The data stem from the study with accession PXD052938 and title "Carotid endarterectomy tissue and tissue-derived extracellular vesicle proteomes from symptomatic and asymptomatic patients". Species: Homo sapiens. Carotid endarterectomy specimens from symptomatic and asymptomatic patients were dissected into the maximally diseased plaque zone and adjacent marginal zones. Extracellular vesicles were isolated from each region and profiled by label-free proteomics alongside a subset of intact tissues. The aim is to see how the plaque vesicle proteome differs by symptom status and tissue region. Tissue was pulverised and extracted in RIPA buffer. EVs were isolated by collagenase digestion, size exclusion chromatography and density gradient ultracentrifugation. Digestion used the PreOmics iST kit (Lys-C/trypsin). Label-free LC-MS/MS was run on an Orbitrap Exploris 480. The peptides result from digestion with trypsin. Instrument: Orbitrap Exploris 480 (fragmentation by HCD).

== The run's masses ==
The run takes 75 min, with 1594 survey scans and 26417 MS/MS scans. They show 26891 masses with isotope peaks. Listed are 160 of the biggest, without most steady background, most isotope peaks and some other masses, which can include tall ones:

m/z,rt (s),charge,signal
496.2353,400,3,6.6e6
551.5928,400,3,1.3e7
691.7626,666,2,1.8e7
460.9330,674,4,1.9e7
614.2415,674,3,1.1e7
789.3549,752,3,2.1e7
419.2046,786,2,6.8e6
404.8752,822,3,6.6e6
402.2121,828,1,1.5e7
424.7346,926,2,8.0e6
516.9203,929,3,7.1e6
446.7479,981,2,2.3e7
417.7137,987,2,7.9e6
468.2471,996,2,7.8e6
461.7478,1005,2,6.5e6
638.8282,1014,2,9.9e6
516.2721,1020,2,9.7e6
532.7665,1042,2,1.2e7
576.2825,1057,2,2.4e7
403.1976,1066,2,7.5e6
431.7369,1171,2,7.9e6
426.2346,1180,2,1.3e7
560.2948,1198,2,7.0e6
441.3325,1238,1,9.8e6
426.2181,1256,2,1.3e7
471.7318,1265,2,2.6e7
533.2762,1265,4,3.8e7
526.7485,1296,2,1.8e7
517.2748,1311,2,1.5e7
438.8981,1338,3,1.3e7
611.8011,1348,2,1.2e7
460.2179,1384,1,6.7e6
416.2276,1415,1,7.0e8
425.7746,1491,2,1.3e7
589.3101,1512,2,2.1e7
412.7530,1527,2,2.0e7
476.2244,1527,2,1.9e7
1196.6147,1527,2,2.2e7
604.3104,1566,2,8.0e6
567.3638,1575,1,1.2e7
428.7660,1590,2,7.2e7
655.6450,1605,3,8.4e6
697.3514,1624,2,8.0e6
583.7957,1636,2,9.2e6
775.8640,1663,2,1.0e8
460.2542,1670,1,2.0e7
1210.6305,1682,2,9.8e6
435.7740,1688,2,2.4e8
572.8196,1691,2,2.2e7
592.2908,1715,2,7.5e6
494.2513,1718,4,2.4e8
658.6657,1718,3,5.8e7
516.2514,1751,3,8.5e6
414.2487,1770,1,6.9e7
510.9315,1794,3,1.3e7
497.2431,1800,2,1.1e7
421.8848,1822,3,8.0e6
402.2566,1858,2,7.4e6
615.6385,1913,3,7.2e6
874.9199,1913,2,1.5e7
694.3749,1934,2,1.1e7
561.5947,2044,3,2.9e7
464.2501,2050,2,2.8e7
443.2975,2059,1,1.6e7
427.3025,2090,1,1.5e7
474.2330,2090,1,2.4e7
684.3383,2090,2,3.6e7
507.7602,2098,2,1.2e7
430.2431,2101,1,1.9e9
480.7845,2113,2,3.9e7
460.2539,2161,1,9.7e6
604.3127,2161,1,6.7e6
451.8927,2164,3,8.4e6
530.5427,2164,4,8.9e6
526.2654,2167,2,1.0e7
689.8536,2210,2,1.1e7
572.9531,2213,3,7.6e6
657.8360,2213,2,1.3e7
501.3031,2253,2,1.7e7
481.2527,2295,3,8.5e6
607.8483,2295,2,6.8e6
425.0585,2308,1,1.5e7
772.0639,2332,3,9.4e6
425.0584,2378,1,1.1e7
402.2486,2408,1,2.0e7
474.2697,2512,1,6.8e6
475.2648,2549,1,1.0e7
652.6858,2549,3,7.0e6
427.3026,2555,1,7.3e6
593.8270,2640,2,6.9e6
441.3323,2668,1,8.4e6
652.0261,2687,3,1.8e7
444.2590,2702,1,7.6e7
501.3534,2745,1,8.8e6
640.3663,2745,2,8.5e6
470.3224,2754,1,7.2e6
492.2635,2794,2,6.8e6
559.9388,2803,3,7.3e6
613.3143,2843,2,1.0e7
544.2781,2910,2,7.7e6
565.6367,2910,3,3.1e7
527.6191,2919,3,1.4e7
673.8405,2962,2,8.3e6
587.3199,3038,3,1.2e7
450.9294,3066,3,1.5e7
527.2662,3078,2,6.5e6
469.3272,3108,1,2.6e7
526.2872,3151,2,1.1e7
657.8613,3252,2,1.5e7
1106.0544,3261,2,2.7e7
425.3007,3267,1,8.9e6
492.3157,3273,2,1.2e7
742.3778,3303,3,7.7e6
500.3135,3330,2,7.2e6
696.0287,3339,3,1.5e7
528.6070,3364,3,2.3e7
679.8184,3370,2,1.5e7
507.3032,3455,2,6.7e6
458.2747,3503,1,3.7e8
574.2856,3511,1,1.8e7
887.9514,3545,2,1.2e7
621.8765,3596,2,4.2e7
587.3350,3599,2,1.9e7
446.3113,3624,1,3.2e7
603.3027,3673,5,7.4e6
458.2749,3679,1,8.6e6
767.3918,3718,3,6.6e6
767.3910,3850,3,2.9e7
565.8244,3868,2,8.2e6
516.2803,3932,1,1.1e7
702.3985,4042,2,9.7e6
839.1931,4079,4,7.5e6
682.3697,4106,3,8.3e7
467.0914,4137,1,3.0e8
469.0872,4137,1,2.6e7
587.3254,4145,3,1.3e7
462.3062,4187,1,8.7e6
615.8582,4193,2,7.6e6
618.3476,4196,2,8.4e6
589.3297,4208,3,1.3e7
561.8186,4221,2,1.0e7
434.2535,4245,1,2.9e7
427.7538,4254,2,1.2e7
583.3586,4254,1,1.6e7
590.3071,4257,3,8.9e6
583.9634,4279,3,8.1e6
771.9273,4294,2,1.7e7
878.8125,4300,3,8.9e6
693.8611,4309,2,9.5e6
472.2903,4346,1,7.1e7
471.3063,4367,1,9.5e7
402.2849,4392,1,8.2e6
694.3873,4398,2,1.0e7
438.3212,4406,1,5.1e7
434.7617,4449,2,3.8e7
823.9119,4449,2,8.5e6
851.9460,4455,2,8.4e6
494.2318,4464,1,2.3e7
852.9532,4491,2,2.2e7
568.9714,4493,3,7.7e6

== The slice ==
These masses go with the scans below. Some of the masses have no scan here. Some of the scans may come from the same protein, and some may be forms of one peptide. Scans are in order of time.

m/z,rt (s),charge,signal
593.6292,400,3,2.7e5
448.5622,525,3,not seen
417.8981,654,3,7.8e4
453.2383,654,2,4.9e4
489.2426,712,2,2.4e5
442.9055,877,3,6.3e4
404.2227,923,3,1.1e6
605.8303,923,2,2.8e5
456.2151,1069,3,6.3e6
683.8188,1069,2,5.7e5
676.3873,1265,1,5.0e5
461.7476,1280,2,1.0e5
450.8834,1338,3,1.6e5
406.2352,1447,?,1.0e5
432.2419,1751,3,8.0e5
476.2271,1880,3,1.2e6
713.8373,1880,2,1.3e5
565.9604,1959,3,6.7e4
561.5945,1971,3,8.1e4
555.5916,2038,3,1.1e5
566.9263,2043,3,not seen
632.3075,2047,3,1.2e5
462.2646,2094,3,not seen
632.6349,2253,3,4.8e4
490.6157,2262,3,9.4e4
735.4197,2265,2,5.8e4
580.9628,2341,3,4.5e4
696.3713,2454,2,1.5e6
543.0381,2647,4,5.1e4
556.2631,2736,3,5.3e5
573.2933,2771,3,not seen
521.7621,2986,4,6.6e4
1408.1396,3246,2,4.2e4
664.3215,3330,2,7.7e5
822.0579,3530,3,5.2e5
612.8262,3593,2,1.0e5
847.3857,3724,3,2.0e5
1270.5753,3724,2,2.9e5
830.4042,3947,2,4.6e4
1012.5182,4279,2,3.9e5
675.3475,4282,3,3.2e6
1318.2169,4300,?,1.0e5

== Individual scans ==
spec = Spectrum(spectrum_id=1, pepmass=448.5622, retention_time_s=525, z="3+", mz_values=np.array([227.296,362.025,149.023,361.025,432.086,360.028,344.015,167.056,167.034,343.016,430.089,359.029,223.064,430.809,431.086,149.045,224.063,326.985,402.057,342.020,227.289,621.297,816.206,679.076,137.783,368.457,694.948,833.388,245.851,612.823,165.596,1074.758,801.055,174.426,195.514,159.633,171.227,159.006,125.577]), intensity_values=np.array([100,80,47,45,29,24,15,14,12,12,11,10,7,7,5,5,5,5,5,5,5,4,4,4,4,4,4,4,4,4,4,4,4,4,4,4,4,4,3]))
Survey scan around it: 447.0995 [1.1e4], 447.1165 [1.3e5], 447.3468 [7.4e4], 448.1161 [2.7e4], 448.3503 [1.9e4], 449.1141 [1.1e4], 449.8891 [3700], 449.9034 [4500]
Peak assignments: none made
Possible sequences: no peptide assigned

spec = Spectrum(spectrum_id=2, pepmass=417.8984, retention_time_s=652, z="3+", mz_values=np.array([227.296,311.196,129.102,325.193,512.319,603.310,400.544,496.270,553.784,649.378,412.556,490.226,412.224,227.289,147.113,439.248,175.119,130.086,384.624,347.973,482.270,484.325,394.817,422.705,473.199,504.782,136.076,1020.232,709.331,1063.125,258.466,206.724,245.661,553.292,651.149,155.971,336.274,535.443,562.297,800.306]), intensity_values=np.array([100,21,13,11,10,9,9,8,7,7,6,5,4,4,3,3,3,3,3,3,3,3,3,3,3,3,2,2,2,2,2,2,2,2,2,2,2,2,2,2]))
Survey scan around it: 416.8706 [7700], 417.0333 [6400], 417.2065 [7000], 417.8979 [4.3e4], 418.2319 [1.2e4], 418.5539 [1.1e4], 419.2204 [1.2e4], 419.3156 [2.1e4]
Peak assignments: 129.102 y1-H2O; 130.086 y1-NH3; 147.113 y1; 325.193 b5^2; 412.224 parent-NH3^3; 412.556 parent-NH3^3+i; 439.248 b7^2; 473.199 y4-NH3; 484.325 a4; 490.226 y4; 496.270 b8^2; 512.319 b4; 553.292 b9^2; 603.310 y5; 649.378 b5
Possible sequences:
* LRELHLDNNK | 0.99

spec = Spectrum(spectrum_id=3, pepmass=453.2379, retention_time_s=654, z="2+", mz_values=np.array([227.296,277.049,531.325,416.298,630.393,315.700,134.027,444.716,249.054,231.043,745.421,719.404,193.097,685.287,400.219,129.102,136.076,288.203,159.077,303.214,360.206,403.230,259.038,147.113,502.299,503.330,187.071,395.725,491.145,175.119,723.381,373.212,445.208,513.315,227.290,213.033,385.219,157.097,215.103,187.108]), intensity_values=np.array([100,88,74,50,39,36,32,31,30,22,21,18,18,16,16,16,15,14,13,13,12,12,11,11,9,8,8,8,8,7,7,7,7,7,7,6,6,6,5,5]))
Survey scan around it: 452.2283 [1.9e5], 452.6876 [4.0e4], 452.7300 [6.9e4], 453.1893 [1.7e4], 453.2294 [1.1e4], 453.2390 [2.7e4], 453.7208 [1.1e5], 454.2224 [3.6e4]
Peak assignments: 129.102 y1-H2O; 147.113 y1; 159.077 a2; 187.071 b2; 303.214 y2; 360.206 y6^2; 395.725 y7^2; 416.298 y3; 503.330 y4; 719.404 y6
Possible sequences:
* DASESLRK | 0.99

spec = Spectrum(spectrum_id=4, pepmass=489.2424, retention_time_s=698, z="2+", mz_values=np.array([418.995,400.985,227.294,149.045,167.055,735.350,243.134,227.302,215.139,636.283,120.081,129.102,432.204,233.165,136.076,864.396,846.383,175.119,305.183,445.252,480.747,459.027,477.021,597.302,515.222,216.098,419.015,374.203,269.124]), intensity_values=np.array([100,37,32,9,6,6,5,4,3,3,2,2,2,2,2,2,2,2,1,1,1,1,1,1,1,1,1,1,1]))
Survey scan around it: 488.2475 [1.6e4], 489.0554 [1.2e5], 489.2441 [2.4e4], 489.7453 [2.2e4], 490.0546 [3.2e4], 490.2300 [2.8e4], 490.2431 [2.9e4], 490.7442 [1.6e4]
Peak assignments: 129.102 y1-H2O; 215.139 a2; 243.134 b2; 305.183 y3; 636.283 y6; 735.350 y7; 846.383 y8-H2O; 864.396 y8
Possible sequences:
* IEVSEDGTK | 0.90

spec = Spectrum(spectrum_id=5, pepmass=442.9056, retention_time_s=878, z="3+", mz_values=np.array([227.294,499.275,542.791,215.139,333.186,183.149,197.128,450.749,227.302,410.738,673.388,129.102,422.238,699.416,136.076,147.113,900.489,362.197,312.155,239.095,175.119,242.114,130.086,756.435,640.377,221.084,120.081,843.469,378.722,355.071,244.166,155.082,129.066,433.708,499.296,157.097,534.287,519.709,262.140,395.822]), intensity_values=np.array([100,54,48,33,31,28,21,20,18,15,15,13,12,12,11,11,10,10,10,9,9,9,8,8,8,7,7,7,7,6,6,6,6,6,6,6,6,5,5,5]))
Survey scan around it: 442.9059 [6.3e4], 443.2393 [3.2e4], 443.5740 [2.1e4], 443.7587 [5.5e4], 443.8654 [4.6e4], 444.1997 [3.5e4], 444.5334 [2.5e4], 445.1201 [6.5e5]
Peak assignments: 129.102 y1-H2O; 130.086 y1-NH3; 147.113 y1; 155.082 internal-PG; 215.139 a2; 242.114 internal-SPG; 312.155 b3-H2O; 333.186 y10^3; 362.197 y11^3; 378.722 y7^2; 422.238 y8^2; 450.749 y9^2; 499.275 y10^2; 542.791 y11^2; 699.416 y6; 756.435 y7; 843.469 y8; 900.489 y9
Possible sequences:
* EISPGSGPGEIRK | 0.99

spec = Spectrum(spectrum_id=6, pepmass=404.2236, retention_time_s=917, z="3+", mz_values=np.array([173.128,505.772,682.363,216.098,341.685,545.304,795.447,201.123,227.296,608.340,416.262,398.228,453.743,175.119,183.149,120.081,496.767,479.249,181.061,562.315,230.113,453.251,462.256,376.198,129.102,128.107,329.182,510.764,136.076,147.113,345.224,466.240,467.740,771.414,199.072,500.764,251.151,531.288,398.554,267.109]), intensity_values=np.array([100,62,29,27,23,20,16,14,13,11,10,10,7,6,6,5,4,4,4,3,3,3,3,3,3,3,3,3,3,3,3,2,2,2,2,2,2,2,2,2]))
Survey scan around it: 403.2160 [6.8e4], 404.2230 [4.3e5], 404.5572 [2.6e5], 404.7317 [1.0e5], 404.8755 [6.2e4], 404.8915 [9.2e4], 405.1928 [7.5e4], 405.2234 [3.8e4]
Peak assignments: 173.128 a2; 175.119 y1; 201.123 b2; 216.098 internal-SQ; 251.151 internal-IH; 267.109 internal-HE; 329.182 internal-LSQ; 341.685 y6^2; 345.224 y3; 398.228 y7^2; 416.262 y4; 453.251 y8-H2O^2; 453.743 y8-NH3^2; 462.256 y8^2; 466.240 internal-SQIH; 496.767 y9-H2O^2; 505.772 y9^2; 545.304 y5; 562.315 y10^2; 682.363 y6; 795.447 y7
Possible sequences:
* SLSQIHEAAVR | 0.99

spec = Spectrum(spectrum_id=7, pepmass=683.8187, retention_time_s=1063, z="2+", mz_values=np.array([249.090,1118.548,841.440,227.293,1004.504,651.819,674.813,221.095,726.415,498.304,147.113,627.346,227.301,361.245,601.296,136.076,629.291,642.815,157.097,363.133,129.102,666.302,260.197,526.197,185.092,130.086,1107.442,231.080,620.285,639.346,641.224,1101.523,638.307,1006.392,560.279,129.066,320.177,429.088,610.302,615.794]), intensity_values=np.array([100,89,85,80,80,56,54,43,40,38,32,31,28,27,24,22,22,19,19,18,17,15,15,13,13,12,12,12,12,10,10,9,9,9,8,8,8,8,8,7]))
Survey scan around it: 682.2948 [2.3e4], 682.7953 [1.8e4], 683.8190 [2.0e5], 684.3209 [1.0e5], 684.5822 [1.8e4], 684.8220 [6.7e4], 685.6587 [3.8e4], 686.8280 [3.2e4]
Peak assignments: 129.102 y1-H2O; 130.086 y1-NH3; 136.076 Imm-Y; 147.113 y1; 185.092 b2-CH4SO; 221.095 a2; 231.080 b2-H2O; 249.090 b2; 260.197 y2; 361.245 y3; 363.133 b3; 498.304 y4; 526.197 b4; 601.296 y10-H2O^2; 610.302 y10^2; 627.346 y5; 641.224 b5; 651.819 parent-CH4SO^2; 674.813 parent-H2O^2; 726.415 y6; 841.440 y7; 1004.504 y8; 1006.392 b8; 1101.523 y9-NH3; 1107.442 b9; 1118.548 y9
Possible sequences:
* M[Oxidation]TNYDVEHTIK | 0.99

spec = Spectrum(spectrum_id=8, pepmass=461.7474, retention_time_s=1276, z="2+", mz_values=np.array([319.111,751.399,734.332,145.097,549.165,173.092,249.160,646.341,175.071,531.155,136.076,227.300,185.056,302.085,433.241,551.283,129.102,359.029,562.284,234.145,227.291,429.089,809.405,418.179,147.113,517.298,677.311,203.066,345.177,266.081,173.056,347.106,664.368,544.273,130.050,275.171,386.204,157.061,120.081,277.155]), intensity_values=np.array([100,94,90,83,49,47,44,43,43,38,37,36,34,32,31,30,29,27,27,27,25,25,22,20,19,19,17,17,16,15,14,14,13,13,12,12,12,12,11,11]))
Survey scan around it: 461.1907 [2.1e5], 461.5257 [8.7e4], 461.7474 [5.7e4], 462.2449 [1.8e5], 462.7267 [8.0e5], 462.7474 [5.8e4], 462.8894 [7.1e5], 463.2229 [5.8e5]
Peak assignments: 129.102 y1-H2O; 136.076 Imm-Y; 147.113 y1; 249.160 a2; 277.155 b2; 517.298 y5; 646.341 y6; 809.405 y7
Possible sequences:
* LYEAGELK | 0.80
* another sequence or form | 0.20

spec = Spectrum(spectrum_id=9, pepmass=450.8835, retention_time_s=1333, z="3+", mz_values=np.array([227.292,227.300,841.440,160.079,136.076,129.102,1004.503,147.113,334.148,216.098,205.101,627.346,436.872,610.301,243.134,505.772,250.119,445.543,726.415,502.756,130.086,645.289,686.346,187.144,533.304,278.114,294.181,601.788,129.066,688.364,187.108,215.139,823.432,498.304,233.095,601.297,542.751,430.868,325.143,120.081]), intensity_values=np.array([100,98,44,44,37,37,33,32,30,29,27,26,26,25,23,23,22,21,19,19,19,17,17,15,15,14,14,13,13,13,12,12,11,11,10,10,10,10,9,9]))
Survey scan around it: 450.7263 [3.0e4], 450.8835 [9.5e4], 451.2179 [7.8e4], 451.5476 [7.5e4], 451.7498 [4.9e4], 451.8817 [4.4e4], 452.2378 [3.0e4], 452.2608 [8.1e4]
Relative to scan 7, the neutral mass is about 15.99 Da lighter. Recurring here: that scan's y1, y4, y5, y6, y7, y8 and y10^2. Shifted by that mass: scan 7's b2 to 233.095.
Peak assignments: 129.102 y1-H2O; 130.086 y1-NH3; 136.076 Imm-Y; 147.113 y1; 205.101 a2; 233.095 b2; 498.304 y4; 502.756 y8^2; 601.297 y10-H2O^2; 601.788 y10-NH3^2; 610.301 y10^2; 627.346 y5; 726.415 y6; 823.432 y7-H2O; 841.440 y7; 1004.503 y8
Possible sequences:
* MTNYDVEHTIK | 0.99

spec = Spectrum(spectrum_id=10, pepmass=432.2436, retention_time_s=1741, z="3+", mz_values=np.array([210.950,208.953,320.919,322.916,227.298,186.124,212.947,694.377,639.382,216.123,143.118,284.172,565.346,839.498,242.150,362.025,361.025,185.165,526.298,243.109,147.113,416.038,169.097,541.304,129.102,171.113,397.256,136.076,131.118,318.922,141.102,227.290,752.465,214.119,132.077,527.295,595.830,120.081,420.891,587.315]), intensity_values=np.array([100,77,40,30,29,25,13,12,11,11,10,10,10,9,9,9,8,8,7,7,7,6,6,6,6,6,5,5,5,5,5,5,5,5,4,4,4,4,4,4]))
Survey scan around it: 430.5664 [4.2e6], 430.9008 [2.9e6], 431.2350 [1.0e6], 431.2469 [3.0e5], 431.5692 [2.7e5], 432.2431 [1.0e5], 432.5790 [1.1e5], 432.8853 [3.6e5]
Peak assignments: none made
Possible sequences: unknown

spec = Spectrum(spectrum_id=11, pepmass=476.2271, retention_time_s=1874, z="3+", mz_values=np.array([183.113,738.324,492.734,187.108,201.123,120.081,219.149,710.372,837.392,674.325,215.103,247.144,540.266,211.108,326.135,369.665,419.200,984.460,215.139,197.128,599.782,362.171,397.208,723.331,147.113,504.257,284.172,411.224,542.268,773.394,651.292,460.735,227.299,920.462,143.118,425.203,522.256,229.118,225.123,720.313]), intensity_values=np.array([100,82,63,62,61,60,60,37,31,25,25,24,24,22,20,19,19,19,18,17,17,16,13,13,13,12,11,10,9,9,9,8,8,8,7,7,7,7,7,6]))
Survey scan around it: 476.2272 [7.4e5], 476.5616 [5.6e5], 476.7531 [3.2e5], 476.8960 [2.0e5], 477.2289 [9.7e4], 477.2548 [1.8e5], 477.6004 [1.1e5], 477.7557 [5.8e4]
Peak assignments: 120.081 Imm-F; 147.113 y1; 187.108 internal-VS; 201.123 a2; 211.108 b2-H2O; 215.103 internal-VD; 219.149 internal-VF-CO; 229.118 b2; 247.144 internal-VF; 284.172 y2; 326.135 b3-H2O; 362.171 internal-DVF; 369.665 y6^2; 419.200 y7^2; 425.203 b4-H2O; 460.735 y8-CH4SO^2; 492.734 y8^2; 504.257 y4; 542.268 y9^2; 599.782 y10^2; 651.292 y5; 674.325 y6-CH4SO; 720.313 y6-H2O; 738.324 y6; 773.394 y7-CH4SO; 837.392 y7; 920.462 y8-CH4SO; 984.460 y8
Possible sequences:
* EVDVFVSM[Oxidation]GYHK | 0.99

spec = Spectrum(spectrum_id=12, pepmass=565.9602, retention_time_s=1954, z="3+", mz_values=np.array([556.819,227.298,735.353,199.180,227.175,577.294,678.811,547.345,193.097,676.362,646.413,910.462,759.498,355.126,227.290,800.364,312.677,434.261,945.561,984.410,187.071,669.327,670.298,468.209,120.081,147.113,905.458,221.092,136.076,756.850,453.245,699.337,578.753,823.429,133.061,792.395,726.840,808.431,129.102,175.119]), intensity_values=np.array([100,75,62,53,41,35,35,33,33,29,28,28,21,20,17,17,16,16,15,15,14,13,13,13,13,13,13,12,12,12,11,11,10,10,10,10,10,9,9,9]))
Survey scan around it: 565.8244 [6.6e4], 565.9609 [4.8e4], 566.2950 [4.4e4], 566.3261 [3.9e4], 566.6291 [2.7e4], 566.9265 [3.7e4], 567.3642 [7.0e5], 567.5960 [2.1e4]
Peak assignments: 133.061 y1; 199.180 a2; 227.175 b2; 578.753 y11^2; 670.298 y13-NH3^2; 678.811 y13^2; 726.840 y14-NH3^2; 735.353 y14^2; 984.410 y9
Possible sequences:
* ILISLATGHREEGGEN | 0.90

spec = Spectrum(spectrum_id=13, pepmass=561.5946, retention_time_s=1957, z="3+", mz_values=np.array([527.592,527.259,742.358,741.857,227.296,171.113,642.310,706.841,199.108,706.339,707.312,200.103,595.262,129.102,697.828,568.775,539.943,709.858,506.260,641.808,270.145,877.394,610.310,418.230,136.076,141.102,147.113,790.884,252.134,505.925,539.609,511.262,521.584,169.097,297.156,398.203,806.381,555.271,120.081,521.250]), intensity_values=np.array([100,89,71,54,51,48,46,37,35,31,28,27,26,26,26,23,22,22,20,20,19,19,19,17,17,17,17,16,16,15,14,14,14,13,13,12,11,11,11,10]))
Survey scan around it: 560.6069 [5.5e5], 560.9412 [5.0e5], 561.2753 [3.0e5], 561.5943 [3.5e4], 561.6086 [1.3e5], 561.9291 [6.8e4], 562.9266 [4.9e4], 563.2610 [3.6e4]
Peak assignments: 521.250 y5; 595.262 b5; 707.312 y7; 806.381 y8; 877.394 b8
Possible sequences:
* DWHGVPGQVDAAM[Oxidation]AGR | 0.90

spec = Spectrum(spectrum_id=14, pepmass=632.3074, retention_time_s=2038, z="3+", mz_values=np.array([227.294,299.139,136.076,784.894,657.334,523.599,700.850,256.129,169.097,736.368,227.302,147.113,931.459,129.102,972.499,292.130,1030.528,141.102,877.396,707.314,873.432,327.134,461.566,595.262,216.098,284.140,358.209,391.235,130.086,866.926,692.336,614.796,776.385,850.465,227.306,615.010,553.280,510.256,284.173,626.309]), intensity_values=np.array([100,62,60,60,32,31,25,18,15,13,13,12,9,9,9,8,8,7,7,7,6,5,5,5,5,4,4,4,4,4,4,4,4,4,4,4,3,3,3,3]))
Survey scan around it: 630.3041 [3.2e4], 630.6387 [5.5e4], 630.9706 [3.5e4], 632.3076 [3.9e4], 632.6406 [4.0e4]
Peak assignments: 129.102 y1-H2O; 130.086 y1-NH3; 136.076 Imm-Y; 141.102 internal-PA-CO; 147.113 y1; 169.097 internal-PA; 256.129 internal-PAS; 284.140 internal-PW; 299.139 a2; 327.134 b2; 358.209 y3; 523.599 y14^3; 626.309 parent-H2O^3; 657.334 y11^2; 692.336 y12-NH3^2; 700.850 y12^2; 736.368 y13^2; 776.385 y14-NH3^2; 784.894 y14^2; 931.459 y8; 1030.528 y9
Possible sequences:
* YYPASPWVDNSRTPNK | 0.99

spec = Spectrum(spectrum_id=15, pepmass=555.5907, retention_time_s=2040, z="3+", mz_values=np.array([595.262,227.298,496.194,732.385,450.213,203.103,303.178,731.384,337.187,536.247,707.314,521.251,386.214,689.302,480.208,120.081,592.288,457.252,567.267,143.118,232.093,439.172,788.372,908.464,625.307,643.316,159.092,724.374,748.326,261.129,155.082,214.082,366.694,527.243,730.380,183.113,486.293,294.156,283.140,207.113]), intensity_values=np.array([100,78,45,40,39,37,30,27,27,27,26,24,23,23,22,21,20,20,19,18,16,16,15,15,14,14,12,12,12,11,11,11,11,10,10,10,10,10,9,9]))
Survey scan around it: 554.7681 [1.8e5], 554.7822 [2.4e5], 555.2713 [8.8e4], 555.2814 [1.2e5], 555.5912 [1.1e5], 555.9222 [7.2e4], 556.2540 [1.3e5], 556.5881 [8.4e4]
Relative to scan 13, the neutral mass is about 18.01 Da lighter. Recurring here: scan 13's b5 and y5. Shifted by that mass: that scan's y7 to 689.302, y8 to 788.372.
Peak assignments: 159.092 Imm-W; 261.129 y5^2; 283.140 internal-PGQ; 294.156 internal-HGV; 303.178 y3; 386.214 y4-CH4SO; 439.172 b3; 450.213 y4; 457.252 y5-CH4SO; 496.194 b4; 521.251 y5; 527.243 y11-NH3^2; 567.267 a5; 592.288 y6; 595.262 b5; 625.307 y7-CH4SO; 689.302 y7; 724.374 y8-CH4SO; 788.372 y8
Possible sequences:
* DWHGVPGQVD[Dehydrated]AAM[Oxidation]AGR | 0.85
* another sequence or form | 0.15

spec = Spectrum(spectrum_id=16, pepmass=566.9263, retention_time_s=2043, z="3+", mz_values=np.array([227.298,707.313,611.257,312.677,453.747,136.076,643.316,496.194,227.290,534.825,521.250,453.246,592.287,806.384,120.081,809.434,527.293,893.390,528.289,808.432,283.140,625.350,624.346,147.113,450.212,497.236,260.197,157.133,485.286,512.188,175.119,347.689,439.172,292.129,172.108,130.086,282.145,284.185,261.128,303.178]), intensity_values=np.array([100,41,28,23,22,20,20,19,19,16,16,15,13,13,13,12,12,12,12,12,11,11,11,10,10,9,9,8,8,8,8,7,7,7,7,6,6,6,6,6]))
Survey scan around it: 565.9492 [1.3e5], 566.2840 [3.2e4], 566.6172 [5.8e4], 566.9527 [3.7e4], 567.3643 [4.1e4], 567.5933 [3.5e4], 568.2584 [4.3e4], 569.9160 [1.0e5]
Peak assignments: 175.119 y1; 261.128 y5^2; 303.178 y3; 439.172 b3; 450.212 y4; 496.194 b4; 521.250 y5; 528.289 y6-CH4SO; 592.287 y6; 643.316 y7-CH4SO; 707.313 y7; 806.384 y8; 893.390 b8
Possible sequences:
* DWHGVP[Oxidation]GQVDAAM[Oxidation]AGR | 0.20
* DW[Oxidation]HGVPGQVDAAM[Oxidation]AGR | 0.05
* another sequence or form | 0.75
These differ only in where the modification sits.

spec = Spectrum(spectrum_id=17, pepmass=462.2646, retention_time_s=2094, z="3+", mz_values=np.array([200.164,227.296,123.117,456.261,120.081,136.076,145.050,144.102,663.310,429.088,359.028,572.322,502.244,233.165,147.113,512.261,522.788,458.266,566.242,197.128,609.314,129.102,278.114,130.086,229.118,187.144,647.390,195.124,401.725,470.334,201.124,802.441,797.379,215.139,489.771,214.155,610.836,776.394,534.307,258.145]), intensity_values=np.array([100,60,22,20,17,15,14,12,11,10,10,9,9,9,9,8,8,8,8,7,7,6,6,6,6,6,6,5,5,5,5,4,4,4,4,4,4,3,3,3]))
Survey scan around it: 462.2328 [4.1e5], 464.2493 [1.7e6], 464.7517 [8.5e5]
Peak assignments: 129.102 y1-H2O; 130.086 y1-NH3; 147.113 y1; 195.124 y3^2; 214.155 a2; 258.145 y2-H2O; 401.725 y7^2; 456.261 parent-H2O^3; 458.266 y8^2; 489.771 b9-H2O^2; 522.788 y9^2; 572.322 y10^2; 610.836 b11-H2O^2; 802.441 y7
Possible sequences:
* QLVEIAARDIEK | 0.99

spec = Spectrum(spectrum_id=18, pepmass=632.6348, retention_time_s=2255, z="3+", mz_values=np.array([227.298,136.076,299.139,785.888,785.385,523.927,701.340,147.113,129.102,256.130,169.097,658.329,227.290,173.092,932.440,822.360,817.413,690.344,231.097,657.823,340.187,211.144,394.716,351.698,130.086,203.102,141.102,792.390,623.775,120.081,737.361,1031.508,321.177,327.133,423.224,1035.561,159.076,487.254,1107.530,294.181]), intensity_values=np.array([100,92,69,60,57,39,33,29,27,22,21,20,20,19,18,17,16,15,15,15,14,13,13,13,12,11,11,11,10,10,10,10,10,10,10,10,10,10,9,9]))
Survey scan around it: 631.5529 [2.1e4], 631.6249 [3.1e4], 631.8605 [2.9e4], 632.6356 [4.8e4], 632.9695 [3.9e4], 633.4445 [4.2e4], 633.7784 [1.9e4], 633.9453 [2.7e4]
Compared with scan 14, the neutral mass is about 0.98 Da heavier. Recurring here: scan 14's b2 and y1. Shifted by that mass, divided by the ion's charge: that scan's y8 to 932.440, y9 to 1031.508, y11^2 to 657.823, y12^2 to 701.340, y14^2 to 785.385.
Peak assignments: 129.102 y1-H2O; 130.086 y1-NH3; 136.076 Imm-Y; 141.102 internal-PA-CO; 147.113 y1; 159.076 internal-AS; 169.097 internal-PA; 256.130 internal-PAS; 299.139 a2; 327.133 b2; 351.698 y6^2; 523.927 y14^3; 657.823 y11^2; 658.329 y11^2+i; 701.340 y12^2; 785.385 y14^2; 785.888 y14^2+i; 817.413 y7; 932.440 y8; 1031.508 y9
Possible sequences:
* YYPASPWVDN[Deamidated]SRTPNK | 0.65
* YYPASPWVDNSRTPN[Deamidated]K | 0.30
These differ only in where the modification sits.

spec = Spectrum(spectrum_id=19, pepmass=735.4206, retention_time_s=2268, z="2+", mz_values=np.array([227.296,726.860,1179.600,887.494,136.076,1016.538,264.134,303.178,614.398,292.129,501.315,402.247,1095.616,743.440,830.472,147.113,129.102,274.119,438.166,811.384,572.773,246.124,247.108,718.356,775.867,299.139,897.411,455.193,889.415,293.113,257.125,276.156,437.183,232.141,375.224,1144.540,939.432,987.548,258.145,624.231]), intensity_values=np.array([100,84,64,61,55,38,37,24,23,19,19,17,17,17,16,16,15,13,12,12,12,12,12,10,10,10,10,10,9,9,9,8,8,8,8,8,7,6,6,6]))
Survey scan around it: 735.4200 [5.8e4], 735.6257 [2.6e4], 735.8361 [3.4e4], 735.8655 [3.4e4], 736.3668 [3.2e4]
Peak assignments: 129.102 y1-H2O; 147.113 y1; 257.125 b3; 258.145 y2-H2O; 276.156 y2; 375.224 y3; 718.356 y6; 987.548 y8; 1095.616 b10
Possible sequences:
* ANALLIREVDVEK | 0.90
Further peaks fit a co-eluting peptide: QYYEGSEIVVAGR, 2+, precursor 735.86. Ions: 232.141 y2; 292.129 b2; 303.178 y3; 402.247 y4; 455.193 b3; 501.315 y5; 614.398 y6; 743.440 y7; 830.472 y8; 887.494 y9; 1016.538 y10; 1179.600 y11

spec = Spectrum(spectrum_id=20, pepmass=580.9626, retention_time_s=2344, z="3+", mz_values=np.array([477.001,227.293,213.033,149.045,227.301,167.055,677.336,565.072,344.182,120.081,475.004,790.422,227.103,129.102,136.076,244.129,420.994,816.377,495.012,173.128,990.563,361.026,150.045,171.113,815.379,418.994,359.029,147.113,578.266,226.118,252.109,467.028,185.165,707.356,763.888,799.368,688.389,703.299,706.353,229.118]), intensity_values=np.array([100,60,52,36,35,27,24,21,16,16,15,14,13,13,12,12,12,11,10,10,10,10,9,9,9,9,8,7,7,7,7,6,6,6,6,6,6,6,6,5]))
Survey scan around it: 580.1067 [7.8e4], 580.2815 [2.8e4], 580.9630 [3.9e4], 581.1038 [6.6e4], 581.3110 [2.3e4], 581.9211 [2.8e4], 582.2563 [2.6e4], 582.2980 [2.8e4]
Peak assignments: 120.081 Imm-F; 252.109 b2; 578.266 b6; 677.336 b7; 790.422 b8
Possible sequences:
* HNPTGAVLFM[Oxidation]GQIN[Deamidated]KP | 0.20
* HNPTGAVLFM[Oxidation]GQ[Deamidated]INKP | 0.10
* another sequence or form | 0.70
These differ only in where the modification sits.

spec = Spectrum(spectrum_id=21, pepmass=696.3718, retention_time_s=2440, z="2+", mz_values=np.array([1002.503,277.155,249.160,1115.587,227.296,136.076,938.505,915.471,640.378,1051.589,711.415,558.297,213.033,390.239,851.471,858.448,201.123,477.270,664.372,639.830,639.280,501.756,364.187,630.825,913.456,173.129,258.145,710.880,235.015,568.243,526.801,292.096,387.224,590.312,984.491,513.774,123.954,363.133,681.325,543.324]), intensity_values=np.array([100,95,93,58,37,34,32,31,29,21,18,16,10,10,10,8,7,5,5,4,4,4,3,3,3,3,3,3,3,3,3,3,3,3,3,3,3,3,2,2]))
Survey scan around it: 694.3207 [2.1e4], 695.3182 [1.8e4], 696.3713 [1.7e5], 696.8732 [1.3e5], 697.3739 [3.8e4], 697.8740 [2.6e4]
Peak assignments: 136.076 Imm-Y; 173.129 internal-IS-CO; 201.123 internal-IS; 249.160 a2; 258.145 internal-ISG; 277.155 b2; 292.096 internal-SGM[Oxidation]; 363.133 internal-SGM[Oxidation]A; 364.187 internal-YIS; 387.224 y4; 390.239 b3; 477.270 b4; 501.756 y10^2; 543.324 y5; 558.297 y11^2; 630.825 y12-H2O^2; 639.830 y12^2; 640.378 y6; 664.372 parent-CH4SO^2; 681.325 b6; 711.415 y7; 851.471 y9-CH4SO; 858.448 y8; 915.471 y9; 938.505 y10-CH4SO; 984.491 y10-H2O; 1002.503 y10; 1051.589 y11-CH4SO; 1115.587 y11
Possible sequences:
* IYISGM[Oxidation]APRPSLA | 0.99

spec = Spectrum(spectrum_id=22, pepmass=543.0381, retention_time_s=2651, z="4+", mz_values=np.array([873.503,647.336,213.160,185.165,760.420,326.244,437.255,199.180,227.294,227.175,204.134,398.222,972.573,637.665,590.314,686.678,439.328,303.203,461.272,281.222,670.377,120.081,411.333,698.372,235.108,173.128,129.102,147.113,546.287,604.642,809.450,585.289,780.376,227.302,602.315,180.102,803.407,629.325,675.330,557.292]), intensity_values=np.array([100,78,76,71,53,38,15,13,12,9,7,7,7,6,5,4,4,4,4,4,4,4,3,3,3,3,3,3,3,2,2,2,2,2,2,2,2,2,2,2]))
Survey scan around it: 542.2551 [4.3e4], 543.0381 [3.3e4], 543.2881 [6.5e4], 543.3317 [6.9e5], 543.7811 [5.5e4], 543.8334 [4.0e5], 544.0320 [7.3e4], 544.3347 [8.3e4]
Peak assignments: 129.102 y1-H2O; 147.113 y1; 546.287 y5; 585.289 b11^2; 675.330 y6; 698.372 b13^2
Possible sequences:
* AIHIQAEN[Deamidated]GPHLLVEAEQAK | 0.70
* AIHIQ[Deamidated]AENGPHLLVEAEQAK | 0.15
* another sequence or form | 0.15
These differ only in where the modification sits.

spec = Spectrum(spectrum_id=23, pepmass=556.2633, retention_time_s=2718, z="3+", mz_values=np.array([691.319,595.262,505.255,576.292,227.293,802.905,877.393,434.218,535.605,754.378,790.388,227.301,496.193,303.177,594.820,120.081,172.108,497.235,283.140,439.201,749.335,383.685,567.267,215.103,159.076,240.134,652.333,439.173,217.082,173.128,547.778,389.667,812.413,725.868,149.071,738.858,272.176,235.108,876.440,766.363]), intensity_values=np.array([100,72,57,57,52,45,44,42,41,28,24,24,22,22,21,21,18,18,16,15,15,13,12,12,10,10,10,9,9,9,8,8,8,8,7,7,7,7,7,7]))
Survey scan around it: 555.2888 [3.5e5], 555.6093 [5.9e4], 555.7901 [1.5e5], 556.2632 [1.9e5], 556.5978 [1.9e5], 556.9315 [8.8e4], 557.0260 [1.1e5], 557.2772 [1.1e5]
Compared with scan 13, this peptide measures about 15.99 Da lighter. The peaks in common include that scan's b5 and b8. Shifted by that mass: scan 13's y5 to 505.255, y7 to 691.319, y8 to 790.388.
Peak assignments: 215.103 internal-VD; 283.140 internal-PGQ; 303.177 y3; 434.218 y4; 439.173 b3; 439.201 b8^2; 496.193 b4; 497.235 internal-PGQVD; 505.255 y5; 567.267 a5; 576.292 y6; 595.262 b5; 691.319 y7; 749.335 b7; 790.388 y8; 877.393 b8
Possible sequences:
* DWHGVPGQVDAAMAGR | 0.99

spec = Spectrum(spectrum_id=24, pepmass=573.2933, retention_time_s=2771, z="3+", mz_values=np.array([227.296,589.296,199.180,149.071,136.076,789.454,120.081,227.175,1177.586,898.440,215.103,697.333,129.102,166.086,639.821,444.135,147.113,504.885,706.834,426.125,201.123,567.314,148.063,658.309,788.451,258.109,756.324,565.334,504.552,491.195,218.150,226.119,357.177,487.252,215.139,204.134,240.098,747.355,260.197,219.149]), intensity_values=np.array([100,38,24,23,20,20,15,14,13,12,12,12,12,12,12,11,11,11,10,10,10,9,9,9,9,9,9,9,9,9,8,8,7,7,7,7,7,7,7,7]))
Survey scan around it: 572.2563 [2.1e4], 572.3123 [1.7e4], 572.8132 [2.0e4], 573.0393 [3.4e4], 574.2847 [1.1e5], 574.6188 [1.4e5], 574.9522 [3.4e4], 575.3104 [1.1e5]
Peak assignments: 129.102 y1-H2O; 136.076 Imm-Y; 147.113 y1; 199.180 a2; 201.123 y2-NH3; 218.150 y2; 227.175 b2; 898.440 y8
Possible sequences:
* LILGLM[Oxidation]M[Dioxidation]PPAHYDAK | 0.40
* another sequence or form | 0.60

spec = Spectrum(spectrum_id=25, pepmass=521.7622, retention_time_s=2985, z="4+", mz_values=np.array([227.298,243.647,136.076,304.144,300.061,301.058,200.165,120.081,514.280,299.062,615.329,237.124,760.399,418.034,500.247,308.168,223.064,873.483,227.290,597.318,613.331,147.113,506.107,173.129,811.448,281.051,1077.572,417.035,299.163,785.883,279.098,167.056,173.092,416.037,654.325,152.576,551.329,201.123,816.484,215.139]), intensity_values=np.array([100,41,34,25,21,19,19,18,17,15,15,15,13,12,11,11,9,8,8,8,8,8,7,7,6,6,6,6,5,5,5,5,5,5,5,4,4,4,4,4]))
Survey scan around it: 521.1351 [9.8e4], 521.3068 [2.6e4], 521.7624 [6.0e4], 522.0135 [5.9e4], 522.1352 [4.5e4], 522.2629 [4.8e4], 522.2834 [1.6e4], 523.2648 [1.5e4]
Peak assignments: 120.081 Imm-F; 136.076 Imm-Y; 147.113 y1; 152.576 b2^2; 173.092 y3-H2O^2; 299.163 b5-H2O^2; 304.144 b2; 308.168 b5^2; 500.247 y4; 514.280 b4; 551.329 b5-CH4SO; 597.318 b5-H2O; 613.331 y5; 615.329 b5; 760.399 y6; 785.883 y13^2; 873.483 y7; 1077.572 y9
Possible sequences:
* RM[Oxidation]PITYDNGFLFIHTDK | 0.98

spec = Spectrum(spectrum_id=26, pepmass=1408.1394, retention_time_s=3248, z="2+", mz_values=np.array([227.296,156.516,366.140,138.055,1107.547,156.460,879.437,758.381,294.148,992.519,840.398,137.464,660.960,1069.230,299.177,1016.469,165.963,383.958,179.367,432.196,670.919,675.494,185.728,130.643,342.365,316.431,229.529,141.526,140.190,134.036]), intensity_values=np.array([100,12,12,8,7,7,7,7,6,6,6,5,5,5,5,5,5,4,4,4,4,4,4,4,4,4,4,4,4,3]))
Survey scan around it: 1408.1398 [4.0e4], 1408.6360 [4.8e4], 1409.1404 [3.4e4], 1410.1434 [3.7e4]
Peak assignments: 294.148 y2; 758.381 b7; 879.437 y7; 992.519 y8; 1016.469 b9; 1107.547 y9
Possible sequences:
* VWTSGQVEEYDLDADDINSRVEM[Oxidation]K | 0.90

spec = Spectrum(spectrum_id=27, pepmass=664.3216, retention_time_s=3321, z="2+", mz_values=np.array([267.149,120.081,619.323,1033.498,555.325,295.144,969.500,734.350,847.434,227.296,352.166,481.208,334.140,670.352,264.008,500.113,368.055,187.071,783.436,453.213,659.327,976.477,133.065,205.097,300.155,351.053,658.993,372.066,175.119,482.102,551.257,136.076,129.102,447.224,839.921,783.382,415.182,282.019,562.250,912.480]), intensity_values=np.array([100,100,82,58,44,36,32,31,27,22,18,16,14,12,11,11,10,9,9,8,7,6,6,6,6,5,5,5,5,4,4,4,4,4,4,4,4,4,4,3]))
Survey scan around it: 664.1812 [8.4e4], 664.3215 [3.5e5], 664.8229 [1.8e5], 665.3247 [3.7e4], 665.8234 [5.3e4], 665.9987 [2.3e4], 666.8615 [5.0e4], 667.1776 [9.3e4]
Peak assignments: 120.081 Imm-F; 175.119 y1; 187.071 internal-GE; 205.097 internal-FG; 267.149 a2; 295.144 b2; 300.155 internal-GEI; 334.140 internal-FGE; 352.166 b3; 415.182 internal-GEID; 447.224 internal-FGEI; 453.213 a4; 481.208 b4; 555.325 y5-CH4SO; 619.323 y5; 670.352 y6-CH4SO; 734.350 y6; 783.436 y7-CH4SO; 847.434 y7; 912.480 y8-CH4SO; 969.500 y9-CH4SO; 976.477 y8; 1033.498 y9
Possible sequences:
* FFGEIDPSLM[Oxidation]R | 0.99

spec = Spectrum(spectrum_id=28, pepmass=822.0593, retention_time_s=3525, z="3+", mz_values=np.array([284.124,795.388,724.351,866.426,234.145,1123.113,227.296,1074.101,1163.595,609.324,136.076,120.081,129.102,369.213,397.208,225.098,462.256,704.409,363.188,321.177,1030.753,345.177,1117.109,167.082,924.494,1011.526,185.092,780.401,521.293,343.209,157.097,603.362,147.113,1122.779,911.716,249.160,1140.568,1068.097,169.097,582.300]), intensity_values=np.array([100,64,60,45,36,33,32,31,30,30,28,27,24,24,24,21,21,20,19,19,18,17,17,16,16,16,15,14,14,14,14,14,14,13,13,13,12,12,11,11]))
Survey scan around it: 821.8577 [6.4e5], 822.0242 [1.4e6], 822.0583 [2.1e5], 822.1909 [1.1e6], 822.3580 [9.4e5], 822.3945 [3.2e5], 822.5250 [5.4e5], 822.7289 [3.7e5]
Peak assignments: 120.081 Imm-F; 136.076 Imm-Y; 343.209 y3; 603.362 y5; 704.409 y6; 924.494 y8; 1011.526 y9; 1140.568 y10
Possible sequences:
* YSETLKPDNFEESGYTFIAPR | 0.90

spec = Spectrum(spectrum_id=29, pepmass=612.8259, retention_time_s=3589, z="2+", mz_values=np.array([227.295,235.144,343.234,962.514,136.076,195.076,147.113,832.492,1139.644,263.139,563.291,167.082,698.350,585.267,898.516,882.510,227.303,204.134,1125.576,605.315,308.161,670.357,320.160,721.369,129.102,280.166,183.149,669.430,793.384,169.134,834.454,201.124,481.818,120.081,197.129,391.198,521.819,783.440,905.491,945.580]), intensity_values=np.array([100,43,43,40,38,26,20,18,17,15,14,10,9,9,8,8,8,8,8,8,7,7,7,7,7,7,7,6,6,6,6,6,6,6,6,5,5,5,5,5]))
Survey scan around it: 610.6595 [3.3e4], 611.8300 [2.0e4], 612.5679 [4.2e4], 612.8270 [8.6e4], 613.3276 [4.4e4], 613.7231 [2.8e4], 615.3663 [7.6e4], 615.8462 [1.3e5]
Peak assignments: 129.102 y1-H2O; 136.076 Imm-Y; 147.113 y1; 204.134 y2; 235.144 a2; 263.139 b2; 320.160 b3; 391.198 b4; 563.291 y10^2; 721.369 y6; 834.454 y7; 905.491 y8; 962.514 y9; 1125.576 y10
Possible sequences:
* VYGALMWSLGK | 0.55
* VYGALM[Oxidation]WALGK | 0.30
* another sequence or form | 0.15

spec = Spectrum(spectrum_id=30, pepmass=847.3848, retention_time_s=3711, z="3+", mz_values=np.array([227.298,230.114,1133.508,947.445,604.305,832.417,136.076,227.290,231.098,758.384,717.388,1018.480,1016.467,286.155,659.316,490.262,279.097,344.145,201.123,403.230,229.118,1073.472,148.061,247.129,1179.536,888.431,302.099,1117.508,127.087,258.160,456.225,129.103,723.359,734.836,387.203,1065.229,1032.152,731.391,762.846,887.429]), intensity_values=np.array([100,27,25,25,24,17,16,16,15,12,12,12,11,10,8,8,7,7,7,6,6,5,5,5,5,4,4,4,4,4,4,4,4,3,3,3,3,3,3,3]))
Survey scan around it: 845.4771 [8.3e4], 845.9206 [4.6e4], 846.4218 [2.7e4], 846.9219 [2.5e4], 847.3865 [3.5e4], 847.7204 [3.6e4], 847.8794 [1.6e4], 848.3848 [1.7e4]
Relative to scan 26, this peptide measures about 275.13 Da lighter. Shared peaks include scan 26's b7 and b9. Shifted by that mass: that scan's y7 to 604.305 (y5 here), y8 to 717.388 (y6 here), y9 to 832.417 (y7 here).
Peak assignments: 136.076 Imm-Y; 148.061 y1; 229.118 y2-H2O; 247.129 y2; 258.160 a2; 279.097 internal-YD; 286.155 b2; 302.099 internal-DAD; 344.145 internal-DLD; 387.203 b3; 403.230 y3; 456.225 b4-H2O; 490.262 y4; 604.305 y5; 659.316 b6; 717.388 y6; 758.384 b7; 762.846 y13^2; 832.417 y7; 887.429 b8; 947.445 y8; 1016.467 b9; 1018.480 y9; 1133.508 y10; 1179.536 b10
Possible sequences:
* VWTSGQVEEYDLDADDINSRVE | 0.99

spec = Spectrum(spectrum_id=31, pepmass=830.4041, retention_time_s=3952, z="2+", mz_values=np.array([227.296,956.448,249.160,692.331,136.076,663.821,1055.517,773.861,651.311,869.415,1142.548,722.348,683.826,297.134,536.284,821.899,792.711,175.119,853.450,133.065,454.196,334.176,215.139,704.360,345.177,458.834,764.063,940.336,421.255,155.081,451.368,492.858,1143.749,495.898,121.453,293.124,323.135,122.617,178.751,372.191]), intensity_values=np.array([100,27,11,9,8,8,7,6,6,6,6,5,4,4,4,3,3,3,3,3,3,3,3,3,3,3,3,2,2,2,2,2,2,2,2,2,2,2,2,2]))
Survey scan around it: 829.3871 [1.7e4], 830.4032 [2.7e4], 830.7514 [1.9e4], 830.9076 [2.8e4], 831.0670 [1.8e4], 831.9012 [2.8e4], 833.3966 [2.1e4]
Peak assignments: 136.076 Imm-Y; 155.081 internal-GP; 175.119 y1; 249.160 a2; 334.176 b3; 421.255 y3; 536.284 y4; 651.311 y5; 663.821 y12^2; 692.331 y13^2; 704.360 b7; 722.348 y6; 773.861 y14^2; 821.899 parent-NH3^2; 869.415 y7; 956.448 y8; 1055.517 y9; 1142.548 y10
Possible sequences:
* LYGPSSVSFADDFVR | 0.99

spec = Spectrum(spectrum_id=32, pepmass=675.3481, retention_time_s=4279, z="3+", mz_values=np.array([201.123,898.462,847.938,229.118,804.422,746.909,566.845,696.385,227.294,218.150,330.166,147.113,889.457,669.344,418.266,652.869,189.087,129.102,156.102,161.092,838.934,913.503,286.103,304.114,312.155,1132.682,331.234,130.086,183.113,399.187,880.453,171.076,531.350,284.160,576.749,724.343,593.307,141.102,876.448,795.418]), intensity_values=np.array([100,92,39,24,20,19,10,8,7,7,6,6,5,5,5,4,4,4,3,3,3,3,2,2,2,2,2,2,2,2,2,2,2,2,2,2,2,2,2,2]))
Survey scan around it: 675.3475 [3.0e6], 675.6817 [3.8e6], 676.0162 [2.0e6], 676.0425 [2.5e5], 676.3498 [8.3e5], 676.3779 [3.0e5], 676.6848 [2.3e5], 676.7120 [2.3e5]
Peak assignments: 129.102 y1-H2O; 130.086 y1-NH3; 147.113 y1; 161.092 internal-TS-CO; 171.076 internal-TS-H2O; 189.087 internal-TS; 201.123 a2; 218.150 y2; 229.118 b2; 286.103 internal-TSD-H2O; 304.114 internal-TSD; 312.155 b3-H2O; 330.166 b3; 331.234 y3; 399.187 b4-H2O; 418.266 y4; 531.350 y5; 566.845 y10^2; 652.869 y12^2; 669.344 parent-H2O^3; 696.385 y13^2; 746.909 y14^2; 795.418 y15-H2O^2; 804.422 y15^2; 838.934 y16-H2O^2; 847.938 y16^2; 889.457 y17-H2O^2; 898.462 y17^2; 1132.682 y10
Possible sequences:
* DITSDTSGDFRNALLSLAK | 0.99

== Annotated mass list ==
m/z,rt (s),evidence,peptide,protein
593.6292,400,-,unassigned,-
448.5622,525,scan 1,unassigned,-
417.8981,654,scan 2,LRELHLDNNK,BGN (or a close relative)
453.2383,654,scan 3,DASESLRK,CLTC
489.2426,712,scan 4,IEVSEDGTK,SERPINE2
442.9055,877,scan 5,EISPGSGPGEIRK,EPB41L2
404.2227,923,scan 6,SLSQIHEAAVR,MYOF
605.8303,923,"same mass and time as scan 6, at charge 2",SLSQIHEAAVR,MYOF
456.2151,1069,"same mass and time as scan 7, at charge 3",M[Oxidation]TNYDVEHTIK,ANXA6
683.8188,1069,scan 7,M[Oxidation]TNYDVEHTIK,ANXA6
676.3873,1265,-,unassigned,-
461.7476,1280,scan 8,LYEAGELK (uncertain),"ANXA6, if the peptide is right"
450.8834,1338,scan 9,MTNYDVEHTIK,ANXA6
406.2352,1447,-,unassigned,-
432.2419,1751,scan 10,unassigned,-
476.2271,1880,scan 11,EVDVFVSM[Oxidation]GYHK,HAPLN1
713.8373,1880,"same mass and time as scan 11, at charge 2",EVDVFVSM[Oxidation]GYHK,HAPLN1
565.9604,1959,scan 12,ILISLATGHREEGGEN,ANXA6
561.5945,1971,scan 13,DWHGVPGQVDAAM[Oxidation]AGR,VTN
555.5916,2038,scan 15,DWHGVPGQVD[Dehydrated]AAM[Oxidation]AGR,VTN
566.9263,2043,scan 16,DWHGVP[Oxidation]GQVDAAM[Oxidation]AGR (only a guess),"VTN, if the peptide is right"
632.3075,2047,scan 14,YYPASPWVDNSRTPNK,CACNA2D1
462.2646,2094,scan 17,QLVEIAARDIEK,CACNA2D1
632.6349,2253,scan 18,YYPASPWVDN[Deamidated]SRTPNK (site uncertain),CACNA2D1
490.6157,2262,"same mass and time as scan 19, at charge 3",ANALLIREVDVEK,GNA11
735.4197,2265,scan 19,ANALLIREVDVEK,GNA11
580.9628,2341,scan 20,HNPTGAVLFM[Oxidation]GQIN[Deamidated]KP (only a guess),"SERPINE2, if the peptide is right"
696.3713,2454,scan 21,IYISGM[Oxidation]APRPSLA,VTN
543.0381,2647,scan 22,AIHIQAEN[Deamidated]GPHLLVEAEQAK (site uncertain),HAPLN1
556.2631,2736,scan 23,DWHGVPGQVDAAMAGR,VTN
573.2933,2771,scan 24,LILGLM[Oxidation]M[Dioxidation]PPAHYDAK (only a guess),"ANXA6, if the peptide is right"
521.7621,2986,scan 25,RM[Oxidation]PITYDNGFLFIHTDK,C5
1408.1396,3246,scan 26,VWTSGQVEEYDLDADDINSRVEM[Oxidation]K,AQP1
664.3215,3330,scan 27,FFGEIDPSLM[Oxidation]R,CACNA2D1
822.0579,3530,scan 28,YSETLKPDNFEESGYTFIAPR,CACNA2D1
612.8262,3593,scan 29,VYGALMWSLGK (uncertain),"EHD4 (or a close relative), if the peptide is right"
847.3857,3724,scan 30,VWTSGQVEEYDLDADDINSRVE,AQP1
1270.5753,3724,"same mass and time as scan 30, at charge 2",VWTSGQVEEYDLDADDINSRVE,AQP1
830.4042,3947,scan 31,LYGPSSVSFADDFVR,SERPINH1
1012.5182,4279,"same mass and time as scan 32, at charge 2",DITSDTSGDFRNALLSLAK,ANXA1
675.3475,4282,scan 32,DITSDTSGDFRNALLSLAK,ANXA1
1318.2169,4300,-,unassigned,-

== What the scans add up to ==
- Scans 7, 9 and 12: 2 peptides of Annexin A6 (ANXA6, P08133). These scans cover residues 500-515 and 569-579 of its 673 residues. Scans 8 and 24 may belong here too.
- Scans 11 and 22: 2 peptides of Hyaluronan and proteoglycan link protein 1 (HAPLN1, P10915). These scans cover residues 29-48 and 91-102 of its 354 residues.
- Scans 13, 15, 21 and 23: 2 peptides of Vitronectin (VTN, P04004). These scans cover residues 338-366 of its 478 residues. Scan 16 may belong here too.
- Scans 14, 17, 18, 27 and 28: 4 peptides of Voltage-dependent calcium channel subunit alpha-2/delta-1 (CACNA2D1, P54289). These scans cover residues 77-88, 217-232, 644-664 and 874-884 of its 1103 residues.
- Scans 26 and 30: 2 peptides of Aquaporin-1 (AQP1, P29972). These scans cover residues 244-267 of its 269 residues.